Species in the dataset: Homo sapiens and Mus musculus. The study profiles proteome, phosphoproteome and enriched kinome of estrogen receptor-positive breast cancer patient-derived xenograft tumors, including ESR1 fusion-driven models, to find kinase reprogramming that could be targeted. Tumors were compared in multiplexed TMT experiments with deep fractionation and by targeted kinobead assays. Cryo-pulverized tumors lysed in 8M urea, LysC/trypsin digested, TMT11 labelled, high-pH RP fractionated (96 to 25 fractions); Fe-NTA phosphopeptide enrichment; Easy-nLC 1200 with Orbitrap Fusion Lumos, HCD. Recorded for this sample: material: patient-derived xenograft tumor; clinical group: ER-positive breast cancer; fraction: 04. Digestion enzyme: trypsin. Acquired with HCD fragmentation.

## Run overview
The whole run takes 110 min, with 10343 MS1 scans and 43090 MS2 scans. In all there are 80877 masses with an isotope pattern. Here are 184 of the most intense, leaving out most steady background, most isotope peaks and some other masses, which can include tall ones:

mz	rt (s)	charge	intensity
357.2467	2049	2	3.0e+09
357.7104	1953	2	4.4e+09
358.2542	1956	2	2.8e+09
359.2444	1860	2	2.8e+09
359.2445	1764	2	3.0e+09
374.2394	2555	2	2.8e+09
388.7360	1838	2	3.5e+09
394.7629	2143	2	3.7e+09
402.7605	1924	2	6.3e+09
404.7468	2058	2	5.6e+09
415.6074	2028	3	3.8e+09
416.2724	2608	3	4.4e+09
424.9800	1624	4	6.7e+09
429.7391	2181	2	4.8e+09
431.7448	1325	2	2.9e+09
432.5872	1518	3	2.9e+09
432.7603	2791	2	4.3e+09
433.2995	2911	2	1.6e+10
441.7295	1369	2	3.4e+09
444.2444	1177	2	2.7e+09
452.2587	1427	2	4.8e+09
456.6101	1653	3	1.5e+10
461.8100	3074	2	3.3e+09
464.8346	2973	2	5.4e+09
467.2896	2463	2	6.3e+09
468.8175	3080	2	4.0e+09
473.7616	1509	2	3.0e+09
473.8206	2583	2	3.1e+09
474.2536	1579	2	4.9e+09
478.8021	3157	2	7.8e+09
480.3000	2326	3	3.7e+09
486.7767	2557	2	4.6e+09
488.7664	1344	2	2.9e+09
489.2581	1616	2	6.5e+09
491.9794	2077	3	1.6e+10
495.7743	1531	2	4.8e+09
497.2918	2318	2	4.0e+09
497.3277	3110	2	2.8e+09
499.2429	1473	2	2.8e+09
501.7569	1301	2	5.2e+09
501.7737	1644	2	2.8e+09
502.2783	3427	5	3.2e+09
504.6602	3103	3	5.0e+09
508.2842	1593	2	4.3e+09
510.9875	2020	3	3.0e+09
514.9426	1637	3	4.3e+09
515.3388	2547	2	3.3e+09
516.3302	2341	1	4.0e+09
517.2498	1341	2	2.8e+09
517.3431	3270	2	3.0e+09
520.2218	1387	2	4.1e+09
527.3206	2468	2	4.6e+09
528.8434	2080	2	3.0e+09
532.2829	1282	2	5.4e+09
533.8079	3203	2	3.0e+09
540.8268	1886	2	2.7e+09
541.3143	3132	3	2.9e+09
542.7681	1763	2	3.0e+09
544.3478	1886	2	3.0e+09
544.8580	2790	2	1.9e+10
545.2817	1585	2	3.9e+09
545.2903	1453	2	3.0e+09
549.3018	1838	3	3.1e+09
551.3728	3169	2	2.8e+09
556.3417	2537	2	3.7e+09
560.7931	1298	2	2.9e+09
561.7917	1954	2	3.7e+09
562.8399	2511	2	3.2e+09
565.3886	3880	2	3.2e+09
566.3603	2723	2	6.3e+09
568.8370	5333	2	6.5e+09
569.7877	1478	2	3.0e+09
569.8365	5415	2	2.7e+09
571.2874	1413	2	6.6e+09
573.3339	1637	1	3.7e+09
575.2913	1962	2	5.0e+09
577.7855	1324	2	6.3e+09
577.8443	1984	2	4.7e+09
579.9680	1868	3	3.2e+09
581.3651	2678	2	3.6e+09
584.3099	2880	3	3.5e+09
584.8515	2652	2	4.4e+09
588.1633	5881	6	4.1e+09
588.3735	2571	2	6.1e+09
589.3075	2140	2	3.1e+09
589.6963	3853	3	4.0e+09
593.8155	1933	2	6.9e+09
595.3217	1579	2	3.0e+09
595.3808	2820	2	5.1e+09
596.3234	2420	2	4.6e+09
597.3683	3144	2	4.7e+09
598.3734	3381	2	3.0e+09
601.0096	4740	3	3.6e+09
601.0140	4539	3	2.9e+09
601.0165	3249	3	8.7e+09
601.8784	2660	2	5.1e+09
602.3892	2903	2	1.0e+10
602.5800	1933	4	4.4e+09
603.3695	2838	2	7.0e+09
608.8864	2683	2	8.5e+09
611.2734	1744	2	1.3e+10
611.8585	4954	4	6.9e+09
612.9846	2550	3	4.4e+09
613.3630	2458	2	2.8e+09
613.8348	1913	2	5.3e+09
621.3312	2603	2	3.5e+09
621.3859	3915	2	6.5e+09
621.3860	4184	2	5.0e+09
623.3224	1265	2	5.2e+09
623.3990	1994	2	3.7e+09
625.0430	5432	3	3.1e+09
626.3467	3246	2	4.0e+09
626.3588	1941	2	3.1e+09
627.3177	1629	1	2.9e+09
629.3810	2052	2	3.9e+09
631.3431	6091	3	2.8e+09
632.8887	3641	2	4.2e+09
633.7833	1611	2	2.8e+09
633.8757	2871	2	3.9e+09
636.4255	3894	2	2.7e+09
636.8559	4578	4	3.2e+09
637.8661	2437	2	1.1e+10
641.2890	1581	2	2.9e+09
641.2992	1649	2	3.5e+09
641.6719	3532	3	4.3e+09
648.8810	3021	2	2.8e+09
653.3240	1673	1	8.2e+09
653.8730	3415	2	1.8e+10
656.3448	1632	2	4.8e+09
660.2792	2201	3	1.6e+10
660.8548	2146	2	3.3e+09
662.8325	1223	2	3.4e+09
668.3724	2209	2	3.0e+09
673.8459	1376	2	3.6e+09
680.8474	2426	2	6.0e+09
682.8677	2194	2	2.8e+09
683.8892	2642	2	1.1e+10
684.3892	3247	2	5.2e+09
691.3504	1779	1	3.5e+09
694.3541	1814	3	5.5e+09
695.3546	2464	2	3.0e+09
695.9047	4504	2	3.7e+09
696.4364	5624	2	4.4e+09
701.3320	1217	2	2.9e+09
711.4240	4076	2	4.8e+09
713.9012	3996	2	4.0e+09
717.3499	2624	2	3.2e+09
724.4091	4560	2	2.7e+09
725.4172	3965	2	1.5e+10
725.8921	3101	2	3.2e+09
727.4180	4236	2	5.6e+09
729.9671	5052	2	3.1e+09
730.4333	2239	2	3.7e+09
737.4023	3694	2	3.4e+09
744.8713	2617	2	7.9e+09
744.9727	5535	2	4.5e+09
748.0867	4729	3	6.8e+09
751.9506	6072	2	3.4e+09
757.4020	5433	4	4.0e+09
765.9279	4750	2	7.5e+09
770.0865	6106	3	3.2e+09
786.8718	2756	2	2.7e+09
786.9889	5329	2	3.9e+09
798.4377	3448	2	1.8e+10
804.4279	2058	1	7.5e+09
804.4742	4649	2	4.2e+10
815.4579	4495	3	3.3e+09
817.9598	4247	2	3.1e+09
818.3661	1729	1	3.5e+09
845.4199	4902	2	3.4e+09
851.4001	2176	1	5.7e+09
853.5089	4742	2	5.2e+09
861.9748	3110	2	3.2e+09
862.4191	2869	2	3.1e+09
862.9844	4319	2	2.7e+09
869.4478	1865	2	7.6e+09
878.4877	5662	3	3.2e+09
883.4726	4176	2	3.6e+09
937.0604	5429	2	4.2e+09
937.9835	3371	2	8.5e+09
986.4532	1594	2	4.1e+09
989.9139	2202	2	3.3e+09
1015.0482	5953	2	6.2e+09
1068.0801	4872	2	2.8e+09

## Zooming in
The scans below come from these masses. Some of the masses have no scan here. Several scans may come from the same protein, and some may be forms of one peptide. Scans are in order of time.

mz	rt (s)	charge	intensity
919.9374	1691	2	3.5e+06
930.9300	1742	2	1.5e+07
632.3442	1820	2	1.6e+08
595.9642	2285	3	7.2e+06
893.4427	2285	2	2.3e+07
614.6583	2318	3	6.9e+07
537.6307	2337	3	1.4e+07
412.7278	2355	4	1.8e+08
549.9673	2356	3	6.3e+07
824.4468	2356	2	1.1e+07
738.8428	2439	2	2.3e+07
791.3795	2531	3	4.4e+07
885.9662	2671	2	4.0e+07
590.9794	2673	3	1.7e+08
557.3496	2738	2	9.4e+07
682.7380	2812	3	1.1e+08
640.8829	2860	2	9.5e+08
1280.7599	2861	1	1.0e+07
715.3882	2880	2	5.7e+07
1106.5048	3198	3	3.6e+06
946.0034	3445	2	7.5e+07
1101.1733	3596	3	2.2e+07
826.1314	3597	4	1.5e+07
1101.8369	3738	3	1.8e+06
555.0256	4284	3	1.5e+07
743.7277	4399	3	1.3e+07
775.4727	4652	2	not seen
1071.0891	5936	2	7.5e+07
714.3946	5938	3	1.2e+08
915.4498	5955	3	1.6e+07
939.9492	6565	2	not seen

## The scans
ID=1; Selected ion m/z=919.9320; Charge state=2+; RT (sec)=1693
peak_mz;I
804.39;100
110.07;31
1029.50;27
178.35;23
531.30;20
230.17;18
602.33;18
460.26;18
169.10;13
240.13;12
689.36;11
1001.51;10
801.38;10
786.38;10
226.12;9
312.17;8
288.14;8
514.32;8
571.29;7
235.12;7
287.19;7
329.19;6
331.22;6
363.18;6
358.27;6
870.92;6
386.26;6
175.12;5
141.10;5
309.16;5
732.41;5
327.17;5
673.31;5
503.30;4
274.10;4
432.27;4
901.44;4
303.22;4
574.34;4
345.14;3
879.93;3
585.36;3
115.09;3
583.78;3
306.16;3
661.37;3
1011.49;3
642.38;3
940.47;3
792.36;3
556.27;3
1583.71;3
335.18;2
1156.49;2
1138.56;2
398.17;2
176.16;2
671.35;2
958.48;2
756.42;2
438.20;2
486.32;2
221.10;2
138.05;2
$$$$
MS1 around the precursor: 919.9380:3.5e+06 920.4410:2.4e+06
Possible identities:
1. (tmt)-TEAASDPQHPAASEGAA (highly likely, 90%)
Protein: Synaptic vesicle membrane protein VAT-1 homolog (VAT1, Q99536, Homo sapiens)
Peak identities: b6 = 804.39, Imm-H = 110.07, b8 = 1029.50, b3 = 531.30, cleaved tag = 230.17, b4 = 602.33, b2 = 460.26, int(PA) = 169.10, int(PAA) = 240.13, b5 = 689.36, a8 = 1001.51, b6-H2O = 786.38, int(PQ) = 226.12, int(HP) = 235.12, b1 = 331.22, int(PQH) = 363.18, int(PA-CO) = 141.10, int(PAAS) = 327.17, y8 = 673.31, a3 = 503.30, int(ASD) = 274.10, a2 = 432.27, b7 = 901.44, a1 = 303.22, a4 = 574.34, int(AASD) = 345.14, b9^2+ = 583.78, int(HPA) = 306.16, a5 = 661.37, b8-H2O = 1011.49, y9-H2O = 792.36, b5-H2O = 671.35

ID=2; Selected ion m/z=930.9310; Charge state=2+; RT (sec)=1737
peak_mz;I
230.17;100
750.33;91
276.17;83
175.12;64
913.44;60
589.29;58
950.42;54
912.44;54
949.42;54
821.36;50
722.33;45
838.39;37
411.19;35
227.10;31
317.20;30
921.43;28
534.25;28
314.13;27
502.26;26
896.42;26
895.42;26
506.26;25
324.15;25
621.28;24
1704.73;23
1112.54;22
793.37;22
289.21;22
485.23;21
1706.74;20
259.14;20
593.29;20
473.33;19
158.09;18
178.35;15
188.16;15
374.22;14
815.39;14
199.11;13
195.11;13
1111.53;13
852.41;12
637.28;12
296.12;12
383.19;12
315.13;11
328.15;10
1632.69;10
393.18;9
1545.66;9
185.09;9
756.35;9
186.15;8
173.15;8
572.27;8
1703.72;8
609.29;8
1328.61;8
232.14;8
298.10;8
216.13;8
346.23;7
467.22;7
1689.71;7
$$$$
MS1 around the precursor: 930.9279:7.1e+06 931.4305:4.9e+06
Possible identities:
1. (tmt)-SGC(cam)SEAQPPESPETR (almost certain, 99%)
Protein: Transforming acidic coiled-coil-containing protein 3 (TACC3, Q9Y6A5, Homo sapiens)
Peak identities: cleaved tag = 230.17, b5 = 750.33, y2 = 276.17, y1 = 175.12, y8 iso1 = 913.44, y5 = 589.29, b7 iso1 = 950.42, y8 = 912.44, b7 = 949.42, b6 = 821.36, a5 = 722.33, int(PPES) = 411.19, int(PE) = 227.10, b1 = 317.20, a7 = 921.43, b3 = 534.25, int(PES) = 314.13, y4 = 502.26, y8-NH3 iso1 = 896.42, y8-NH3 = 895.42, a3 = 506.26, int(PPE) = 324.15, b4 = 621.28, a6 = 793.37, a1 = 289.21, y4-NH3 = 485.23, y2-NH3 = 259.14, a4 = 593.29, y1-NH3 = 158.09, b2 = 374.22, y7 = 815.39, int(PE-CO) = 199.11, int(PP) = 195.11, y10 = 1111.53, int(PPESPE) = 637.28, int(PES-H2O) = 296.12, int(PET) = 328.15, int(SP) = 185.09, y5-NH3 = 572.27, a2 = 346.23

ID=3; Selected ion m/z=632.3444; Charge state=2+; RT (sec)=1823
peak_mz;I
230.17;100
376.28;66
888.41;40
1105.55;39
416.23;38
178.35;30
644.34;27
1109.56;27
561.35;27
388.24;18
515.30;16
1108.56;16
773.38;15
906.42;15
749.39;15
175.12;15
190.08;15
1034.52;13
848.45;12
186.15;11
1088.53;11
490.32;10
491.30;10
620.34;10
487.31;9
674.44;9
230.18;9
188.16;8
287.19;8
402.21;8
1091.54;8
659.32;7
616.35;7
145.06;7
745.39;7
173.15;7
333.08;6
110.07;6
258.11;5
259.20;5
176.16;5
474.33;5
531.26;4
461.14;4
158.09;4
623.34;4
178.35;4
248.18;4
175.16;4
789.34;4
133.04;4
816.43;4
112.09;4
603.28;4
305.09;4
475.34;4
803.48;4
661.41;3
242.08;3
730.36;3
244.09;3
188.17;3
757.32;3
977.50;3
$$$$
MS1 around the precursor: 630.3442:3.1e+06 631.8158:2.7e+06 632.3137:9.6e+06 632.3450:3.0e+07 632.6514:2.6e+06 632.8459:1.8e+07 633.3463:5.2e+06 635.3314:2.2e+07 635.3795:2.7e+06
Possible identities:
1. (tmt)-GEVEEDK(tmt) (almost certain, 99%)
Protein: Golgin subfamily B member 1 (GOLGB1, Q14789, Homo sapiens)
Peak identities: cleaved tag = 230.17, y1 = 376.28, b6 = 888.41, b2 = 416.23, b4 = 644.34, a2 = 388.24, b3 = 515.30, b5 = 773.38, y4 = 749.39, y5 = 848.45, y2 = 491.30, y3 = 620.34, a3 = 487.31, b1 = 287.19, a4 = 616.35, a5 = 745.39, a1 = 259.20, parent-H2O^2+ = 623.34, y6 = 977.50

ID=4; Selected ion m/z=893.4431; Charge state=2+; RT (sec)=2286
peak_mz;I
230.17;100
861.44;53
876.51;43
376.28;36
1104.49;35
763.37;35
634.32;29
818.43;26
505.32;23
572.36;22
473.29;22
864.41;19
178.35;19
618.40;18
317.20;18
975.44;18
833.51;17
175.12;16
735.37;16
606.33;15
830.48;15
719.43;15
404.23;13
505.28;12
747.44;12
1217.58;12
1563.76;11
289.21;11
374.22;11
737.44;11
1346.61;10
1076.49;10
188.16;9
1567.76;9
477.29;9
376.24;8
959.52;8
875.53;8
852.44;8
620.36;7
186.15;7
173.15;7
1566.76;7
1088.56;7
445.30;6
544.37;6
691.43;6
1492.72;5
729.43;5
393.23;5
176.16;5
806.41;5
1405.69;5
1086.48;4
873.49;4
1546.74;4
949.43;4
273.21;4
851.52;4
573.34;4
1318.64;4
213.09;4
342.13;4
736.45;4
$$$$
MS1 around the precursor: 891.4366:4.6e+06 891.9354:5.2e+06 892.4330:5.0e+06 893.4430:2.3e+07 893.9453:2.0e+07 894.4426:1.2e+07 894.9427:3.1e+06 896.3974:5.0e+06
Possible identities:
1. (tmt)-SSTEEEM(ox)EIEK(tmt) (almost certain, 99%)
Protein: Golgin subfamily B member 1 (GOLGB1, Q14789, Homo sapiens)
Peak identities: cleaved tag = 230.17, parent-CH4SO^2+ = 861.44, y1 = 376.28, b8-CH4SO = 1104.49, b5 = 763.37, b4 = 634.32, y2 = 505.32, y3 = 618.40, b1 = 317.20, b7-CH4SO = 975.44, a5 = 735.37, a4 = 606.33, y5-CH4SO = 830.48, b2 = 404.23, b3 = 505.28, y4 = 747.44, b9-CH4SO = 1217.58, a1 = 289.21, b10-CH4SO = 1346.61, a3 = 477.29, a2 = 376.24, y6-CH4SO = 959.52, y7-CH4SO = 1088.56, y4-H2O = 729.43, y10-CH4SO = 1405.69

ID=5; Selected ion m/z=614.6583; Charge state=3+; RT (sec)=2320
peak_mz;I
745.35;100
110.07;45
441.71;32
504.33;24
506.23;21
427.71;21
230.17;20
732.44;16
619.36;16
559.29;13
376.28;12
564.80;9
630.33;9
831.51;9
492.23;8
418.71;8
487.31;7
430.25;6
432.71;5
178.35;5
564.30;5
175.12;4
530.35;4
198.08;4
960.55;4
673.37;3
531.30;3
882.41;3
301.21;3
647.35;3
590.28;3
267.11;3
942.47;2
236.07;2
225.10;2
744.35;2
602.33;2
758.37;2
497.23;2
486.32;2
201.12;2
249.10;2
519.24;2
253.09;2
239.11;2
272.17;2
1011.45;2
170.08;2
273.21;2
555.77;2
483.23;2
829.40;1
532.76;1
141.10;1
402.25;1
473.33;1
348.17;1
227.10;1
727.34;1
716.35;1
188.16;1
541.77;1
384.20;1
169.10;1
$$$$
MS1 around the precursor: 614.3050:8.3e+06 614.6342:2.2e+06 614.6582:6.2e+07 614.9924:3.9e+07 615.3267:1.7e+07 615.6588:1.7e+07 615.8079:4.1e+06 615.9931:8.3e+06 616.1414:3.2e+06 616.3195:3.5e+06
Possible identities:
1. (tmt)-AEEADHEVLDQK(tmt) (almost certain, 99%)
Protein: Golgin subfamily B member 1 (GOLGB1, Q14789, Homo sapiens)
Peak identities: b5 = 745.35, Imm-H = 110.07, b6^2+ = 441.71, y2 = 504.33, b7^2+ = 506.23, cleaved tag = 230.17, y4 = 732.44, y3 = 619.36, b3 = 559.29, y1 = 376.28, b4 = 630.33, y5 = 831.51, y2-NH3 = 487.31, b2 = 430.25, b6-H2O^2+ = 432.71, y6 = 960.55, a3 = 531.30, b6 = 882.41, b1 = 301.21, int(HE) = 267.11, int(DH-CO) = 225.10, y3-NH3 = 602.33, b7-H2O^2+ = 497.23, y2-H2O = 486.32, int(HE-H2O) = 249.10, int(DH) = 253.09, int(HE-CO) = 239.11, b7 = 1011.45, a1 = 273.21, b8^2+ = 555.77, a2 = 402.25, b5-H2O = 727.34

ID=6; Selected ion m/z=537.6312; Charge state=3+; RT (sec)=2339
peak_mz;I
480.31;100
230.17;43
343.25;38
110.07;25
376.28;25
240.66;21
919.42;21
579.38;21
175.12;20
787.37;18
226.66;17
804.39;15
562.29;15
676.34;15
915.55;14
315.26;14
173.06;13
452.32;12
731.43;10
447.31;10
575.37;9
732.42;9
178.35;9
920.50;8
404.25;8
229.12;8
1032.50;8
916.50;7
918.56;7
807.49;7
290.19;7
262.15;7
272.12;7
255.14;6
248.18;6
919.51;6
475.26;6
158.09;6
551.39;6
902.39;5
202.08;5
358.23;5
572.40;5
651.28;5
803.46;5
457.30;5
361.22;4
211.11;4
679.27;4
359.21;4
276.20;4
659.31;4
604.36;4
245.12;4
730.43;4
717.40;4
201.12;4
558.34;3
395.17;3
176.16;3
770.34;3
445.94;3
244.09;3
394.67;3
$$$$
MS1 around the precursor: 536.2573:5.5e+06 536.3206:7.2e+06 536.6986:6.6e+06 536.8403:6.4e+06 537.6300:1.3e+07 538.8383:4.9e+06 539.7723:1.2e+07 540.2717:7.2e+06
Possible identities:
1. (tmt)-IHVLDQNSNVSR (almost certain, 99%)
Protein: Major vault protein (MVP, Q14764, Homo sapiens)
Peak identities: b2 = 480.31, cleaved tag = 230.17, b1 = 343.25, Imm-H = 110.07, b2^2+ = 240.66, y8 = 919.42, b3 = 579.38, y1 = 175.12, y7-NH3 = 787.37, y7 = 804.39, y5 = 562.29, y6 = 676.34, a1 = 315.26, a2 = 452.32, b5^2+ = 404.25, int(LD) = 229.12, y9 = 1032.50, b5 = 807.49, b3^2+ = 290.19, y2 = 262.15, y4 = 475.26, y1-NH3 = 158.09, a3 = 551.39, y8-NH3 = 902.39, int(NS) = 202.08, y3 = 361.22, y6-NH3 = 659.31, y2-NH3 = 245.12, int(LD-CO) = 201.12, int(DQ) = 244.09

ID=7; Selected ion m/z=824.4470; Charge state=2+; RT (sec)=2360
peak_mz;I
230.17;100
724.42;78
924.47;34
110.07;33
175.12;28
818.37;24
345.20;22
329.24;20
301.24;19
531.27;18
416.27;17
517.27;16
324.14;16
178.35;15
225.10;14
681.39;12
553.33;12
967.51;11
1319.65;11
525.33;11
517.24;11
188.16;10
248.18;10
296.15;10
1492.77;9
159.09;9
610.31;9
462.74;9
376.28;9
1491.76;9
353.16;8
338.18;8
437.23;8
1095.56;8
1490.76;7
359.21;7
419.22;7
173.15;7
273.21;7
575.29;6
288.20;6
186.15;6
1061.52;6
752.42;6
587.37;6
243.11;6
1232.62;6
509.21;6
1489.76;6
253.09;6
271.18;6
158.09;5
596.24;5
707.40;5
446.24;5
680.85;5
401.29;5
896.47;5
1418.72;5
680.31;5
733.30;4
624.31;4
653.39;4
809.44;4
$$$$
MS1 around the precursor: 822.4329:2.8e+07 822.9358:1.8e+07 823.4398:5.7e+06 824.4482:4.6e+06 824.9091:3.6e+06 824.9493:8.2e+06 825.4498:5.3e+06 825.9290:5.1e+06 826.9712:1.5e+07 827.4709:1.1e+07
Possible identities:
1. (tmt)-VSHQAGDHWLIR (almost certain, 99%)
Protein: Major vault protein (MVP, Q14764, Homo sapiens)
Peak identities: cleaved tag = 230.17, y5 = 724.42, b7 = 924.47, Imm-H = 110.07, y1 = 175.12, b1 = 329.24, a1 = 301.24, b8^2+ = 531.27, b2 = 416.27, int(HW) = 324.14, int(SH) = 225.10, b4 = 681.39, b3 = 553.33, y8 = 967.51, y11 = 1319.65, a3 = 525.33, int(HW-CO) = 296.15, Imm-W = 159.09, b7^2+ = 462.74, int(SHQ) = 353.16, int(HWL) = 437.23, y9 = 1095.56, y2 = 288.20, b8 = 1061.52, b5 = 752.42, y4 = 587.37, y10 = 1232.62, int(DH) = 253.09, y2-NH3 = 271.18, y1-NH3 = 158.09, y5-NH3 = 707.40, b10^2+ = 680.85, y3 = 401.29, y7 = 896.47, b9^2+ = 624.31, a4 = 653.39, b6 = 809.44

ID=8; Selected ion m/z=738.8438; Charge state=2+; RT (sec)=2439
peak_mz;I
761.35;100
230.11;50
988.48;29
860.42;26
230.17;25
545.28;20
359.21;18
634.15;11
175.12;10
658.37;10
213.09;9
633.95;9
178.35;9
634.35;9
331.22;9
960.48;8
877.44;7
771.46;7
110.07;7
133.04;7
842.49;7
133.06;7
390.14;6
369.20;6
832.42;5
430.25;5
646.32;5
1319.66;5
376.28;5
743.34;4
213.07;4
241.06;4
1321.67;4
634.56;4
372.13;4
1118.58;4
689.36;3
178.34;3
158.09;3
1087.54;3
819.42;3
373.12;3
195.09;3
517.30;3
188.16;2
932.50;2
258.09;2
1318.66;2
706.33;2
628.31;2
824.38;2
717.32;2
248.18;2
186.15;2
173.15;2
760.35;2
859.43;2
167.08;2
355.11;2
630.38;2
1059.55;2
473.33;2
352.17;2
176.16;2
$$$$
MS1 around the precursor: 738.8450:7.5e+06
Possible identities:
1. (tmt)-EADTDVQVC(cam)PN (almost certain, 99%)
Protein: tRNA (guanine(27)-N(2))-dimethyltransferase (TRMT1L, Q7Z2T5, Homo sapiens)
Peak identities: b5 = 761.35, y2 = 230.11, b7 = 988.48, b6 = 860.42, cleaved tag = 230.17, b3 = 545.28, b1 = 359.21, y2-NH3 = 213.09, a1 = 331.22, a7 = 960.48, Imm-C(cam) = 133.04, y1 = 133.06, y3 = 390.14, a6 = 832.42, b2 = 430.25, b4 = 646.32, b5-H2O = 743.34, y3-H2O = 372.13, b8 = 1087.54, y3-NH3 = 373.12, int(C(cam)P) = 258.09, b4-H2O = 628.31, a8 = 1059.55

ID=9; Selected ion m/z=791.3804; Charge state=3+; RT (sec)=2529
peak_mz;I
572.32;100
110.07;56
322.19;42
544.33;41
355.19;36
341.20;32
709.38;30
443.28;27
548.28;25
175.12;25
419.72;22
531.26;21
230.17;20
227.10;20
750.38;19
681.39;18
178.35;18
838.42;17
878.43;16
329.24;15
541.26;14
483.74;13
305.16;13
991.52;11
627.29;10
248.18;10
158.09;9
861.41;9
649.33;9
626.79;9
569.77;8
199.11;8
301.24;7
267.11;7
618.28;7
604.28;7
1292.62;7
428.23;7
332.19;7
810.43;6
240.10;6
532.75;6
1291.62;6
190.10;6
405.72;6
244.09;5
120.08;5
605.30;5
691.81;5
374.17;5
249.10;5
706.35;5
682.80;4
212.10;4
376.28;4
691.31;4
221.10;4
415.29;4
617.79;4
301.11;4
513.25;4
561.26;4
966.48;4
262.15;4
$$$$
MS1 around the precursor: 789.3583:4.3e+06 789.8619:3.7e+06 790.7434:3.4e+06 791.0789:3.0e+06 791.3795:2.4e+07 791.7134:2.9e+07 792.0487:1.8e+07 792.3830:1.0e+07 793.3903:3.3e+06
Possible identities:
1. (tmt)-VNEHEQDGNELQTTPEFR (almost certain, 99%)
Protein: Protein CUSTOS (CUSTOS, Q96C57, Homo sapiens)
Peak identities: b3 = 572.32, Imm-H = 110.07, y2 = 322.19, a3 = 544.33, b4^2+ = 355.19, b4 = 709.38, b2 = 443.28, y4 = 548.28, y1 = 175.12, b5^2+ = 419.72, y4-NH3 = 531.26, cleaved tag = 230.17, int(PE) = 227.10, y6 = 750.38, a4 = 681.39, b5 = 838.42, y7 = 878.43, b1 = 329.24, b7^2+ = 541.26, b6^2+ = 483.74, y2-NH3 = 305.16, y8 = 991.52, b9^2+ iso1 = 627.29, y1-NH3 = 158.09, y7-NH3 = 861.41, y5 = 649.33, b9^2+ = 626.79, b8^2+ = 569.77, int(TP) = 199.11, a1 = 301.24, int(EH) = 267.11, b9-NH3^2+ = 618.28, y11 iso1 = 1292.62, a5 = 810.43, b7-NH3^2+ = 532.75, y11 = 1291.62, int(NE) = 244.09, Imm-F = 120.08, b10^2+ iso1 = 691.81, int(PEF) = 374.17, int(EH-H2O) = 249.10, b10-NH3^2+ = 682.80, b10^2+ = 691.31, a2 = 415.29, b9-H2O^2+ = 617.79, int(QDG) = 301.11, b8-NH3^2+ = 561.26, b6 = 966.48

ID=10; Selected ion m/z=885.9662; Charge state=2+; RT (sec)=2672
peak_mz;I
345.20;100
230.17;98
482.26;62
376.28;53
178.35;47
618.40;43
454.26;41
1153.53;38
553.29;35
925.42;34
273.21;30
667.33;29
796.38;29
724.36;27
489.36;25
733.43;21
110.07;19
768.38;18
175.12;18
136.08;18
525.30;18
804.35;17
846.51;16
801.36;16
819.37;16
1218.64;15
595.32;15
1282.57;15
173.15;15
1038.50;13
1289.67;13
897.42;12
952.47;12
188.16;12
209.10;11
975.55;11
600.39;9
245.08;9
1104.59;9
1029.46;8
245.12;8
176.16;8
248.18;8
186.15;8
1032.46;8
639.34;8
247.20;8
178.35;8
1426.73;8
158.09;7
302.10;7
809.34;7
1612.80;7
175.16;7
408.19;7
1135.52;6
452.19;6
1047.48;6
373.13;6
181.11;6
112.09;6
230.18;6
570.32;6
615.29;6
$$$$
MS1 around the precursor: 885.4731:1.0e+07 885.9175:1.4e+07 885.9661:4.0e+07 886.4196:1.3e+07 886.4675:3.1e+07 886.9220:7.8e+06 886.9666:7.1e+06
Possible identities:
1. (tmt)-DHANEELDELK(tmt) (almost certain, 99%)
Protein: Golgin subfamily B member 1 (GOLGB1, Q14789, Homo sapiens)
Peak identities: b1 = 345.20, cleaved tag = 230.17, b2 = 482.26, y1 = 376.28, y3 = 618.40, a2 = 454.26, b8 = 1153.53, b3 = 553.29, b6 = 925.42, b4 = 667.33, b5 = 796.38, y2 = 489.36, y4 = 733.43, Imm-H = 110.07, a5 = 768.38, a3 = 525.30, y5 = 846.51, y8 = 1218.64, b9 = 1282.57, b7 = 1038.50, y9 = 1289.67, a6 = 897.42, int(HA) = 209.10, y6 = 975.55, y3-H2O = 600.39, int(DE) = 245.08, y7 = 1104.59, a4 = 639.34, y10 = 1426.73, b8-H2O = 1135.52, int(HANE) = 452.19, int(NEE) = 373.13, int(HA-CO) = 181.11

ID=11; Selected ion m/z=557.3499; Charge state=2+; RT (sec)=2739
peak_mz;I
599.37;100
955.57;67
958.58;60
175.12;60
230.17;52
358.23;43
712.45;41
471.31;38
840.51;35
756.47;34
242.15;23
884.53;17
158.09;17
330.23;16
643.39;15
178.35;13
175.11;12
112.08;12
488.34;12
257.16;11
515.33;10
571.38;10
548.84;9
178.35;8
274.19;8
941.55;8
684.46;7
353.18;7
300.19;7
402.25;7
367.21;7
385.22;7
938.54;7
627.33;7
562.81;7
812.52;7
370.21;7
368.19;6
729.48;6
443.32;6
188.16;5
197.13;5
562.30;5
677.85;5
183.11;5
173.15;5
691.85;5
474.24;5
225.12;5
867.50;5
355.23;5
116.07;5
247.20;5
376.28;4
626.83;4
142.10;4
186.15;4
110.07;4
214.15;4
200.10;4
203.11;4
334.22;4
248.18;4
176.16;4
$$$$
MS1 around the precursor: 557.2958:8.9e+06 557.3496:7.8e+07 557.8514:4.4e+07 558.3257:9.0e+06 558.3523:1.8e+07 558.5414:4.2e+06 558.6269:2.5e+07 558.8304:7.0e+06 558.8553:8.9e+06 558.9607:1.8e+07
Possible identities:
1. (tmt)-QLQIQVR (almost certain, 99%)
Protein: Golgin subfamily B member 1 (GOLGB1, Q14789, Homo sapiens)
Peak identities: b3 = 599.37, y1 = 175.12, cleaved tag = 230.17, b1 = 358.23, b4 = 712.45, b2 = 471.31, b5 = 840.51, y6 = 756.47, int(LQ) = 242.15, y1-NH3 = 158.09, a1 = 330.23, y5 = 643.39, y2-NH3 = 257.16, y4 = 515.33, a3 = 571.38, parent-NH3^2+ = 548.84, y2 = 274.19, a4 = 684.46, y3 = 402.25, y3-NH3 = 385.22, a5 = 812.52, int(QIQ) = 370.21, a2 = 443.32, int(LQI) = 355.23, int(LQ-CO) = 214.15

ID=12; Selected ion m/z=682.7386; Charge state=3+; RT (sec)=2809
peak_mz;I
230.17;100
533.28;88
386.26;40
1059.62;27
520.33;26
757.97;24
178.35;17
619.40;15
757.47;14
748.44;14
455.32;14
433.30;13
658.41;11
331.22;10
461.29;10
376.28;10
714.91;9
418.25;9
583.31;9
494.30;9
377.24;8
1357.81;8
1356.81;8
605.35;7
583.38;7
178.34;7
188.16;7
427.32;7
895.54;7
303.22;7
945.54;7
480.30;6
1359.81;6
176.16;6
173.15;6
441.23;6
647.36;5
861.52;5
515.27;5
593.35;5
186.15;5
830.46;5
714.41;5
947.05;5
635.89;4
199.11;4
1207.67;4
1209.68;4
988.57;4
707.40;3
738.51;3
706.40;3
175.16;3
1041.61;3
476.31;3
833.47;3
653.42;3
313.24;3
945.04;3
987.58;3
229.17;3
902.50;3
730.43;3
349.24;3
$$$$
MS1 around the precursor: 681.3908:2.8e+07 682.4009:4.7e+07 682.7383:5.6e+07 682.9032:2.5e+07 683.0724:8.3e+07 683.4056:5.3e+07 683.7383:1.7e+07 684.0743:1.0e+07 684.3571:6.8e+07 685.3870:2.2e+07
Possible identities:
1. (tmt)-TSDPK(tmt)PTIEVSGK(tmt) (almost certain, 99%)
Protein: Glutathione reductase, mitochondrial (GSR, P00390, Homo sapiens)
Peak identities: cleaved tag = 230.17, b3 = 533.28, y8 = 1059.62, y3 = 520.33, y10^2+ iso1 = 757.97, y4 = 619.40, y10^2+ = 757.47, y5 = 748.44, int(PK(tmt)) = 455.32, y2 = 433.30, b1 = 331.22, y1 = 376.28, b2 = 418.25, b5^2+ = 494.30, int(PK(tmt)-CO) = 427.32, int(PK(tmt)PTIE) = 895.54, a1 = 303.22, y7-NH3 = 945.54, int(PTIE) = 441.23, y6 = 861.52, b3-H2O = 515.27, b7^2+ = 593.35, b9^2+ = 714.41, int(PT) = 199.11, b5 iso1 = 988.57, y8-H2O = 1041.61, int(PK(tmt)PT) = 653.42, b5 = 987.58, y5-H2O = 730.43

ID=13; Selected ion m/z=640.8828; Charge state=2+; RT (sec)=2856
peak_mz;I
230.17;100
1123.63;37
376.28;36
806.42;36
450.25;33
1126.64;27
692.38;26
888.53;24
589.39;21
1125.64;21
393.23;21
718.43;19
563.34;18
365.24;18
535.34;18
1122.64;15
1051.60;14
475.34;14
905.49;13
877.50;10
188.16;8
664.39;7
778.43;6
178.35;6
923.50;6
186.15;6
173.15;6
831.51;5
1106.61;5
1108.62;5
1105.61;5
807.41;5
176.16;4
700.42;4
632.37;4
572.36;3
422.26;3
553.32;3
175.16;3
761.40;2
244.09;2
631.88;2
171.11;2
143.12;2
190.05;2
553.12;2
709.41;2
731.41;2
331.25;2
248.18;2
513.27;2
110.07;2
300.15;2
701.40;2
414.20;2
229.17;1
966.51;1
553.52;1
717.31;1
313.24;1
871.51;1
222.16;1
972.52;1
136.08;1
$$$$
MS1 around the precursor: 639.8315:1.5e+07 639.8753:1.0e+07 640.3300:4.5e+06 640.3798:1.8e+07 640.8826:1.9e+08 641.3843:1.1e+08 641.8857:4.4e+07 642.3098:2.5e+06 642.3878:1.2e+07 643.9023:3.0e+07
Possible identities:
1. (tmt)-YGIENVK(tmt) (almost certain, 99%)
Protein: Glutathione reductase, mitochondrial (GSR, P00390, Homo sapiens)
Peak identities: cleaved tag = 230.17, y1 = 376.28, b5 = 806.42, b2 = 450.25, b4 = 692.38, y6 = 888.53, y3 = 589.39, b1 = 393.23, y4 = 718.43, b3 = 563.34, a1 = 365.24, a3 = 535.34, y2 = 475.34, b6 = 905.49, a6 = 877.50, a4 = 664.39, a5 = 778.43, y5 = 831.51, y4-H2O = 700.42, parent-NH3^2+ = 632.37, y3-NH3 = 572.36, a2 = 422.26, int(EN) = 244.09, parent-H2O^2+ = 631.88, int(GI) = 171.11, int(GI-CO) = 143.12, int(GIE) = 300.15, y4-NH3 = 701.40, int(GIEN) = 414.20, y6-NH3 = 871.51, Imm-Y = 136.08

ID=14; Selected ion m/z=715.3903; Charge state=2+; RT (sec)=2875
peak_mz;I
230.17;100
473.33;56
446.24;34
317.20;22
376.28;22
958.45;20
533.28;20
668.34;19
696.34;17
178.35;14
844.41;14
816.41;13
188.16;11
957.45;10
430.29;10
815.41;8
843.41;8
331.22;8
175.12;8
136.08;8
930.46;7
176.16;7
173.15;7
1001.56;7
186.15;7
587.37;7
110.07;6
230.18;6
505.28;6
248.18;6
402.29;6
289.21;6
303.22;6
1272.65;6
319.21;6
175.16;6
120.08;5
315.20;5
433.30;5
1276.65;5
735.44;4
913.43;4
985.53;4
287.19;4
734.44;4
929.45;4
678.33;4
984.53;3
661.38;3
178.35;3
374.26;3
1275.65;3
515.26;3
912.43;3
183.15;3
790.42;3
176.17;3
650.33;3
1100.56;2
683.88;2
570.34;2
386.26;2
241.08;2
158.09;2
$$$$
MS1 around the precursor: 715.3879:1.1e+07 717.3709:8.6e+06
Possible identities:
1. (tmt)-TDSYFNPK(tmt) (almost certain, 99%)
Protein: tRNA (guanine(27)-N(2))-dimethyltransferase (TRMT1L, Q7Z2T5, Homo sapiens)
Peak identities: cleaved tag = 230.17, y2 = 473.33, b2 = 446.24, y1 = 376.28, b3 = 533.28, a4 = 668.34, b4 = 696.34, b6 = 957.45, a5 = 815.41, b5 = 843.41, b1 = 331.22, Imm-Y = 136.08, y3 = 587.37, a3 = 505.28, a1 = 303.22, Imm-F = 120.08, y6 iso1 = 985.53, y4 = 734.44, a6 = 929.45, b4-H2O = 678.33, y6 = 984.53, b3-H2O = 515.26, y3-NH3 = 570.34

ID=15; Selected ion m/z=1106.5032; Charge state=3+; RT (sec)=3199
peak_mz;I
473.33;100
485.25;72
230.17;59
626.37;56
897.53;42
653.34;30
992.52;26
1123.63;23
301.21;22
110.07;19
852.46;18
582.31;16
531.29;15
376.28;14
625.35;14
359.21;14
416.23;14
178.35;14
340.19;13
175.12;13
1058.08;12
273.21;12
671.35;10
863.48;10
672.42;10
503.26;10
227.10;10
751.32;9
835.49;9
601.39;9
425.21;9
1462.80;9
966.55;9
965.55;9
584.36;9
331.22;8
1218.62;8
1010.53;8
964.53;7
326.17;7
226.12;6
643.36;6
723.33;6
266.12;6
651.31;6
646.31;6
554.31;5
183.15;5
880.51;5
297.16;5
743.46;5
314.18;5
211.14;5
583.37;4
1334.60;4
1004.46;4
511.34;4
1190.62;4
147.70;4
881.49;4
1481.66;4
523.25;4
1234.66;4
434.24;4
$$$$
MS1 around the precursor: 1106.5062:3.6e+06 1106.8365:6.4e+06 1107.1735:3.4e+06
Possible identities:
1. (tmt)-APLDPELHQESDM(ox)EFNNTTQEDVQER (highly likely, 90%)
Protein: Golgin subfamily B member 1 (GOLGB1, Q14789, Homo sapiens)
Peak identities: cleaved tag = 230.17, b4 = 626.37, b1 = 301.21, Imm-H = 110.07, b6 = 852.46, y4 = 531.29, int(PEL) = 340.19, y1 = 175.12, a1 = 273.21, b10-H2O^2+ = 671.35, b7 iso1 = 966.55, b7 = 965.55, int(PLD) = 326.17, y5 = 646.31, y8 = 1004.46, b3 = 511.34

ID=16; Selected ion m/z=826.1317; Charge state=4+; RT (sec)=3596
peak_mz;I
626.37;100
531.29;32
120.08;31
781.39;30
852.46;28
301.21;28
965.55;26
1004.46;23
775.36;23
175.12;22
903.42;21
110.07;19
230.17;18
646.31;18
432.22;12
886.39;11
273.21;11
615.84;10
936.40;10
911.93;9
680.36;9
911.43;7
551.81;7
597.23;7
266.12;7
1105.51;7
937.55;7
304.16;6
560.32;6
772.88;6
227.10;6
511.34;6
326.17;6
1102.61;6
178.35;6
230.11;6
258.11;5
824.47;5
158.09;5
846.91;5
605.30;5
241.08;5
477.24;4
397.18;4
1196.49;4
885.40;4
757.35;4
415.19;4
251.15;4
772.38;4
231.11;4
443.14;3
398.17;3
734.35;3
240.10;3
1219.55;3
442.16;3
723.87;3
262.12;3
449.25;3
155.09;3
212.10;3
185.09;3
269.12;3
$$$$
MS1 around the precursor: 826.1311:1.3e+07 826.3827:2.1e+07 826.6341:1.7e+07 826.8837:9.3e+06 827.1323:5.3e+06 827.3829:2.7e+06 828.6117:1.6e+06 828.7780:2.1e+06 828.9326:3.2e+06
Against scan 15, the neutral mass is about 15.99 Da lighter. Recurring here: that scan's b3, b4, b6, b7, y1, y4, y5 and y8.
Possible identities:
1. (tmt)-APLDPELHQESDMEFNNTTQEDVQER (almost certain, 99%)
Protein: Golgin subfamily B member 1 (GOLGB1, Q14789, Homo sapiens)
Peak identities: b4 = 626.37, y4 = 531.29, Imm-F = 120.08, b12^2+ = 781.39, b6 = 852.46, b1 = 301.21, b7 = 965.55, y8 = 1004.46, y6 = 775.36, y1 = 175.12, y7 = 903.42, Imm-H = 110.07, cleaved tag = 230.17, y5 = 646.31, y3 = 432.22, y7-NH3 = 886.39, a1 = 273.21, b9^2+ = 615.84, b14^2+ iso1 = 911.93, b10^2+ = 680.36, b14^2+ = 911.43, b8^2+ = 551.81, int(HQ) = 266.12, y9 = 1105.51, a7 = 937.55, y2 = 304.16, b12-NH3^2+ = 772.88, int(PE) = 227.10, b3 = 511.34, int(PLD) = 326.17, b8 = 1102.61, int(TQ) = 230.11, int(QE) = 258.11, a6 = 824.47, y1-NH3 = 158.09, b13^2+ = 846.91, int(PELHQ) = 605.30, int(PELH) = 477.24, y7-H2O = 885.40, y6-H2O = 757.35, y3-NH3 = 415.19, int(LH) = 251.15, b12-H2O^2+ = 772.38, int(PELHQE) = 734.35, int(QE-H2O) = 240.10, y10 = 1219.55, b11^2+ = 723.87, int(FN) = 262.12, int(TQ-H2O) = 212.10

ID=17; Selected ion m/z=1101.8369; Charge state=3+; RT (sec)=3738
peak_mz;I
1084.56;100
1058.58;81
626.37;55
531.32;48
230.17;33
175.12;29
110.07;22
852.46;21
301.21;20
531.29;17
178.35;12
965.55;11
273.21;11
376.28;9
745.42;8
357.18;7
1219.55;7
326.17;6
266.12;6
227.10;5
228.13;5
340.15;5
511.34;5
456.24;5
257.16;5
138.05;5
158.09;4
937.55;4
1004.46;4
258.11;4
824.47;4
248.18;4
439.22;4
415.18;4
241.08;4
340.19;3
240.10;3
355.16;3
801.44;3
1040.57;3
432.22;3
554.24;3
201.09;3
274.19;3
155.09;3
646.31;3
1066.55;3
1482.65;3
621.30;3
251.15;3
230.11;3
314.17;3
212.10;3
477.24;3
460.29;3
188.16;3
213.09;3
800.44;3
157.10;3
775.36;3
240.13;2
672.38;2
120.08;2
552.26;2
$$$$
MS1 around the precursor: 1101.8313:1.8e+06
Possible identities:
1. (tmt)-APLDPELHQESDMEFN(deam)NTTQEDVQER picked at isotope +1 (about even, 50%)
2. (tmt)-APLDPELHQESDMEFNNTTQEDVQER picked at isotope +2 (less likely, 20%)
3. (tmt)-APLDPELHQ(deam)ESDMEFNNTTQEDVQER picked at isotope +1 (less likely, 15%)
Protein: Golgin subfamily B member 1 (GOLGB1, Q14789, Homo sapiens)
Peak identities for the first candidate: b4 = 626.37, cleaved tag = 230.17, y1 = 175.12, Imm-H = 110.07, b6 = 852.46, b1 = 301.21, y4 = 531.29, b7 = 965.55, a1 = 273.21, int(VQE) = 357.18, y10 = 1219.55, int(PLD) = 326.17, b3 = 511.34, y1-NH3 = 158.09, a7 = 937.55, y8 = 1004.46, a6 = 824.47, int(PEL) = 340.19, y3 = 432.22, y5 = 646.31, int(PELH) = 477.24, y6 = 775.36, Imm-F = 120.08, int(PLDPE) = 552.26

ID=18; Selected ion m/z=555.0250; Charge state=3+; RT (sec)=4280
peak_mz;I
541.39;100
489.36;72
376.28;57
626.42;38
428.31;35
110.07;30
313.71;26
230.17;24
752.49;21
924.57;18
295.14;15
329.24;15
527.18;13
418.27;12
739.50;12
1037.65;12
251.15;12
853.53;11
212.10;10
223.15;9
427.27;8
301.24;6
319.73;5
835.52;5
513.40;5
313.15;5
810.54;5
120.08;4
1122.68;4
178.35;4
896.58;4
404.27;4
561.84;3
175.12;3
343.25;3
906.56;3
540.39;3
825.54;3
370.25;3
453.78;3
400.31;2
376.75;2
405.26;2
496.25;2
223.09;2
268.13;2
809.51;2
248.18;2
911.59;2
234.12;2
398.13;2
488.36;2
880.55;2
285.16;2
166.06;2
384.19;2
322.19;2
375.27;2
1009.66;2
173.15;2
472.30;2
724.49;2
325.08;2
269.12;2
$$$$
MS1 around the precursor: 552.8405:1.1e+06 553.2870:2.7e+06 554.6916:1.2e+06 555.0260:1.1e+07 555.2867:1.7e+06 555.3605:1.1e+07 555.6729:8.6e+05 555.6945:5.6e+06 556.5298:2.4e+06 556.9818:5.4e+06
Possible identities:
1. (tmt)-VVLPNTALHLK(tmt) (almost certain, 99%)
Protein: Major vault protein (MVP, Q14764, Homo sapiens)
Peak identities: b3 = 541.39, y2 = 489.36, y1 = 376.28, y3 = 626.42, b2 = 428.31, Imm-H = 110.07, y3^2+ = 313.71, cleaved tag = 230.17, b5 = 752.49, b7 = 924.57, int(PNT-H2O) = 295.14, b1 = 329.24, y4 = 739.50, b8 = 1037.65, int(LH) = 251.15, b6 = 853.53, int(PN) = 212.10, int(LH-CO) = 223.15, a1 = 301.24, b6-H2O = 835.52, a3 = 513.40, int(PNT) = 313.15, y5 = 810.54, y8 = 1122.68, a7 = 896.58, y8^2+ = 561.84, b7-H2O = 906.56, a6 = 825.54, y4^2+ = 370.25, a2 = 400.31, y6 = 911.59, int(PNTA) = 384.19, int(ALH) = 322.19, a8 = 1009.66, a5 = 724.49

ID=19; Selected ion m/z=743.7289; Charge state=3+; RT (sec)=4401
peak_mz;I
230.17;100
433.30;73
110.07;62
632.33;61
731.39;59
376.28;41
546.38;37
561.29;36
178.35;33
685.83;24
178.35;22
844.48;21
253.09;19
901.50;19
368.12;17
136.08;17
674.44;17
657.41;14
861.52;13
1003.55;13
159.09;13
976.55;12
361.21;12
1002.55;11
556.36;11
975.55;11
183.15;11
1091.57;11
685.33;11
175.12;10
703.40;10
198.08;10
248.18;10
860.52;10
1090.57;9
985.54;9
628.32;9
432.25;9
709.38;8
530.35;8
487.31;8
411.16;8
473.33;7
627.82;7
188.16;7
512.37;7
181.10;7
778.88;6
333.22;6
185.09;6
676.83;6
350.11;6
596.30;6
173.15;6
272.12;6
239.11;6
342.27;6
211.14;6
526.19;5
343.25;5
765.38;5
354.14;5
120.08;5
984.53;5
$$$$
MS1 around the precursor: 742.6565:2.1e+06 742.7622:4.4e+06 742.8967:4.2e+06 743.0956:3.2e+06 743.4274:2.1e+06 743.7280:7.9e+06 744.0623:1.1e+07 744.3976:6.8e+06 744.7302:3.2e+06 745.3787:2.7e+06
Possible identities:
1. (tmt)-MAEAVLGTHDDWQIGK(tmt) (almost certain, 99%)
Protein: Unconventional myosin-VIIa (MYO7A, Q13402, Homo sapiens)
Peak identities: cleaved tag = 230.17, y2 = 433.30, Imm-H = 110.07, b4 = 632.33, b5 = 731.39, y1 = 376.28, y3 = 546.38, b3 = 561.29, b6 = 844.48, int(HD) = 253.09, b7 = 901.50, int(HDD) = 368.12, y4 = 674.44, y4-NH3 = 657.41, b8 iso1 = 1003.55, Imm-W = 159.09, y6 iso1 = 976.55, b1 = 361.21, b8 = 1002.55, y6 = 975.55, y7 iso1 = 1091.57, b11^2+ = 685.33, a5 = 703.40, y5 = 860.52, y7 = 1090.57, b10^2+ iso1 = 628.32, b2 = 432.25, int(GTHD) = 411.16, b10^2+ = 627.82, a1 = 333.22, int(AEA) = 272.12, int(TH) = 239.11, int(THD) = 354.14, b8-H2O = 984.53

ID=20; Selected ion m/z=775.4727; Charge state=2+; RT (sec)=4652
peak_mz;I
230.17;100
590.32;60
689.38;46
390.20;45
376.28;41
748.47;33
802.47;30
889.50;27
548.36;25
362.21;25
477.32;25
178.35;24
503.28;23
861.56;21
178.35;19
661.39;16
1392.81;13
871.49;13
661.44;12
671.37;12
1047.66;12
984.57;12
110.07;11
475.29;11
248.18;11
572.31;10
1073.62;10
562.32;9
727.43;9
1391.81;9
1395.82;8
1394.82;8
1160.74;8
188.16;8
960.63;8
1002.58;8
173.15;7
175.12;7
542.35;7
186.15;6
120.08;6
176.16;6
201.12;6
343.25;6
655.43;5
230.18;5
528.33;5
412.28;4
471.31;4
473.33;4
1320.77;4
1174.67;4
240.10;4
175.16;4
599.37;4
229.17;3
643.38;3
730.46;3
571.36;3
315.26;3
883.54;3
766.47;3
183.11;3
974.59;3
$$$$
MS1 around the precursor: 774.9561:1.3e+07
Possible identities:
1. (tmt)-C(cam)LSVISLATK(tmt) (almost certain, 99%)
Protein: Wings apart-like protein homolog (WAPL, Q7Z5K2, Homo sapiens)
Peak identities: cleaved tag = 230.17, b3 = 590.32, b4 = 689.38, b1 = 390.20, y1 = 376.28, y5 = 748.47, b5 = 802.47, b6 = 889.50, y3 = 548.36, a1 = 362.21, y2 = 477.32, b2 = 503.28, y6 = 861.56, a4 = 661.39, b6-H2O = 871.49, y4 = 661.44, b4-H2O = 671.37, y8 = 1047.66, b7-H2O = 984.57, a2 = 475.29, b3-H2O = 572.31, b8 = 1073.62, a3 = 562.32, y9 = 1160.74, y7 = 960.63, b7 = 1002.58, int(LS) = 201.12, b9 = 1174.67, y5-H2O = 730.46, parent-H2O^2+ = 766.47, int(LS-H2O) = 183.11, a7 = 974.59

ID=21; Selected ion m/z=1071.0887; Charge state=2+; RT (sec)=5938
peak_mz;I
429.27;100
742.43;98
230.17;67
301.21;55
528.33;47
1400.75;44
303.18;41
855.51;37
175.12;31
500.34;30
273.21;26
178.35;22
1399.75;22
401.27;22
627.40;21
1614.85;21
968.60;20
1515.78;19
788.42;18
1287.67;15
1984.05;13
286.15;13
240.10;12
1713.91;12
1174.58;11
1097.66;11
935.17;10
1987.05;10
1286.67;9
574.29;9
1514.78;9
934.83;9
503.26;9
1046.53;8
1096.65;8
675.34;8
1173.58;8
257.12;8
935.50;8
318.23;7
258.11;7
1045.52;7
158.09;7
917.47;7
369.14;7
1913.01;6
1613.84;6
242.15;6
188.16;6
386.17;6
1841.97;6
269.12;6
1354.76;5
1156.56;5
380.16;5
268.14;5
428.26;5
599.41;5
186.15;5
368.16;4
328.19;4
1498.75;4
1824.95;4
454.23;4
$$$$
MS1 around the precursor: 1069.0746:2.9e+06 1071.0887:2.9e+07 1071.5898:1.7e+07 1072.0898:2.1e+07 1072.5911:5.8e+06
Possible identities:
1. (tmt)-AQVVDLLQQELTAAEQR (almost certain, 99%)
Protein: Golgin subfamily B member 1 (GOLGB1, Q14789, Homo sapiens)
Peak identities: b2 = 429.27, b5 = 742.43, cleaved tag = 230.17, b1 = 301.21, b3 = 528.33, y2 = 303.18, b6 = 855.51, y1 = 175.12, a3 = 500.34, a1 = 273.21, y12 = 1399.75, a2 = 401.27, b4 = 627.40, b7 = 968.60, y7 = 788.42, y11 iso1 = 1287.67, y2-NH3 = 286.15, int(QE-H2O) = 240.10, y10 iso1 = 1174.58, b8 iso1 = 1097.66, y11 = 1286.67, y5 = 574.29, y13 = 1514.78, y4 = 503.26, y9 iso1 = 1046.53, b8 = 1096.65, y6 = 675.34, y10 = 1173.58, int(QQ) = 257.12, int(QE) = 258.11, y9 = 1045.52, y1-NH3 = 158.09, y8 = 917.47, y14 = 1613.84, int(LQ) = 242.15, int(QQE) = 386.17, y10-NH3 = 1156.56, a4 = 599.41, int(QQE-H2O) = 368.16, int(VDL) = 328.19

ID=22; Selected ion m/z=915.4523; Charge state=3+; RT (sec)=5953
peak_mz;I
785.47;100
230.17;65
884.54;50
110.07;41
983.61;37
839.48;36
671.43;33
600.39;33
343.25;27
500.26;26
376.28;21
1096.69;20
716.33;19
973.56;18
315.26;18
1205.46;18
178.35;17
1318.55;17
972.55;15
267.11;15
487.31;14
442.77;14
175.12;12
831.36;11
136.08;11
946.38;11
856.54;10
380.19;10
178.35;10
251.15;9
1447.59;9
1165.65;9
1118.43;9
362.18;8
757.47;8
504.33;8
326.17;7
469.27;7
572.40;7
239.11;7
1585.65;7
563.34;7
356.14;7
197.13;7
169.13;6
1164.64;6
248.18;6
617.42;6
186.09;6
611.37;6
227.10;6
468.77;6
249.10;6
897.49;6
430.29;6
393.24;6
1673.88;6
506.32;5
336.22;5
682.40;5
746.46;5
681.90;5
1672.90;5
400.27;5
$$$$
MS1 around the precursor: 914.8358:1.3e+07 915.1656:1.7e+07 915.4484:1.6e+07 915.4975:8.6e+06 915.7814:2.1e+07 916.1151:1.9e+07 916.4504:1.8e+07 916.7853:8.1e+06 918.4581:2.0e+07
Possible identities:
1. (tmt)-LSGLANVVLHELSGDDDTDQNM(ox)R (almost certain, 99%)
Protein: Golgin subfamily B member 1 (GOLGB1, Q14789, Homo sapiens)
Peak identities: b6 = 785.47, cleaved tag = 230.17, b7 = 884.54, Imm-H = 110.07, b8 = 983.61, b5 = 671.43, b4 = 600.39, b1 = 343.25, y4-CH4SO = 500.26, b9 = 1096.69, y6-CH4SO = 716.33, a1 = 315.26, y11-CH4SO = 1205.46, y12-CH4SO = 1318.55, int(HE) = 267.11, b3 = 487.31, y1 = 175.12, y7-CH4SO = 831.36, y8-CH4SO = 946.38, a7 = 856.54, int(LHE) = 380.19, int(LH) = 251.15, y13-CH4SO = 1447.59, y10-CH4SO = 1118.43, int(LHE-H2O) = 362.18, a6 = 757.47, a4 = 572.40, int(HE-CO) = 239.11, int(AN) = 186.09, int(HE-H2O) = 249.10, b2 = 430.29, b11^2+ iso1 = 682.40, b11^2+ = 681.90

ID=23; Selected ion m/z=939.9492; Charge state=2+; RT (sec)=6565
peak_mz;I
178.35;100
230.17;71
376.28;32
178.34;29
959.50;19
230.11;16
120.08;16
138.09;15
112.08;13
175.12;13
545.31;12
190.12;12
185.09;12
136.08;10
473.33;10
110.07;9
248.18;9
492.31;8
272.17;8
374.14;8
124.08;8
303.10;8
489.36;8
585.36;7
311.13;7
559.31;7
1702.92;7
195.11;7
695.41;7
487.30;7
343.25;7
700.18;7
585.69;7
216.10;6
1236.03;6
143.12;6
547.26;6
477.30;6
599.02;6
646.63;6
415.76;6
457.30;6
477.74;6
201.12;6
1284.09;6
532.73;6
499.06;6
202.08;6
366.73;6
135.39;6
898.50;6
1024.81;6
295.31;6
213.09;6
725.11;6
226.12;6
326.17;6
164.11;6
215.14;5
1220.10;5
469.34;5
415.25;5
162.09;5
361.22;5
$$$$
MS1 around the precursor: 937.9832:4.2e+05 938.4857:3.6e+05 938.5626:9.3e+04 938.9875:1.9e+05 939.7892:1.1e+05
Possible identities: not identified

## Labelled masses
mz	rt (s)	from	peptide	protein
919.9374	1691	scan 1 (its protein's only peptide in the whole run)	(tmt)-TEAASDPQHPAASEGAA	VAT1 (rests on one peptide)
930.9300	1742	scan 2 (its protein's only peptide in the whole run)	(tmt)-SGC(cam)SEAQPPESPETR	TACC3 (rests on one peptide)
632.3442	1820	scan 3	(tmt)-GEVEEDK(tmt)	GOLGB1
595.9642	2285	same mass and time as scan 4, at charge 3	(tmt)-SSTEEEM(ox)EIEK(tmt)	GOLGB1
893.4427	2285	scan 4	(tmt)-SSTEEEM(ox)EIEK(tmt)	GOLGB1
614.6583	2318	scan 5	(tmt)-AEEADHEVLDQK(tmt)	GOLGB1
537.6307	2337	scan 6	(tmt)-IHVLDQNSNVSR	MVP
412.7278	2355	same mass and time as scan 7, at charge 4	(tmt)-VSHQAGDHWLIR	MVP
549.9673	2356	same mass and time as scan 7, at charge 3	(tmt)-VSHQAGDHWLIR	MVP
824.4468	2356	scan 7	(tmt)-VSHQAGDHWLIR	MVP
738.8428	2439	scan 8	(tmt)-EADTDVQVC(cam)PN	TRMT1L
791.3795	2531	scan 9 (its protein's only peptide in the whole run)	(tmt)-VNEHEQDGNELQTTPEFR	CUSTOS (rests on one peptide)
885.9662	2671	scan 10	(tmt)-DHANEELDELK(tmt)	GOLGB1
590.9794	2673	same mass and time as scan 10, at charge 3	(tmt)-DHANEELDELK(tmt)	GOLGB1
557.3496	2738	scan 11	(tmt)-QLQIQVR	GOLGB1
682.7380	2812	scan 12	(tmt)-TSDPK(tmt)PTIEVSGK(tmt)	GSR
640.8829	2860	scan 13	(tmt)-YGIENVK(tmt)	GSR
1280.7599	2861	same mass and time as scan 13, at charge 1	(tmt)-YGIENVK(tmt)	GSR
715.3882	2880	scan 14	(tmt)-TDSYFNPK(tmt)	TRMT1L
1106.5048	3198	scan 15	(tmt)-APLDPELHQESDM(ox)EFNNTTQEDVQER	GOLGB1
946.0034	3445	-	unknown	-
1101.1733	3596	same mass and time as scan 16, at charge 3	(tmt)-APLDPELHQESDMEFNNTTQEDVQER	GOLGB1
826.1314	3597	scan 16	(tmt)-APLDPELHQESDMEFNNTTQEDVQER	GOLGB1
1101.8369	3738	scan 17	(tmt)-APLDPELHQESDMEFN(deam)NTTQEDVQER picked at isotope +1 (uncertain)	GOLGB1
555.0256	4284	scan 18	(tmt)-VVLPNTALHLK(tmt)	MVP
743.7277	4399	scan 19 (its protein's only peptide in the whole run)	(tmt)-MAEAVLGTHDDWQIGK(tmt)	MYO7A (rests on one peptide)
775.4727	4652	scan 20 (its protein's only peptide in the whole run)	(tmt)-C(cam)LSVISLATK(tmt)	WAPL (rests on one peptide)
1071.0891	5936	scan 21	(tmt)-AQVVDLLQQELTAAEQR	GOLGB1
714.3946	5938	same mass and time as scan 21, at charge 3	(tmt)-AQVVDLLQQELTAAEQR	GOLGB1
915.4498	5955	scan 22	(tmt)-LSGLANVVLHELSGDDDTDQNM(ox)R	GOLGB1
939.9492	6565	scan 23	unknown	-

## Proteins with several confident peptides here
- Scans 3, 4, 5, 10, 11, 15, 16, 17, 21 and 22: 8 peptides of Golgin subfamily B member 1 (GOLGB1, Q14789, Homo sapiens). These scans cover residues 5-53, 138-148, 272-288, 585-596, 1035-1041, 1235-1241 and 2748-2758 of its 3259 residues.
- Scans 6, 7 and 18: 3 peptides of Major vault protein (MVP, Q14764, Homo sapiens). These scans cover residues 16-27, 114-124 and 349-360 of its 893 residues.
- Scans 8 and 14: 2 peptides of tRNA (guanine(27)-N(2))-dimethyltransferase (TRMT1L, Q7Z2T5, Homo sapiens). These scans cover residues 231-241 and 248-255 of its 733 residues.
- Scans 12 and 13: 2 peptides of Glutathione reductase, mitochondrial (GSR, P00390, Homo sapiens). These scans cover residues 177-189 and 435-441 of its 522 residues.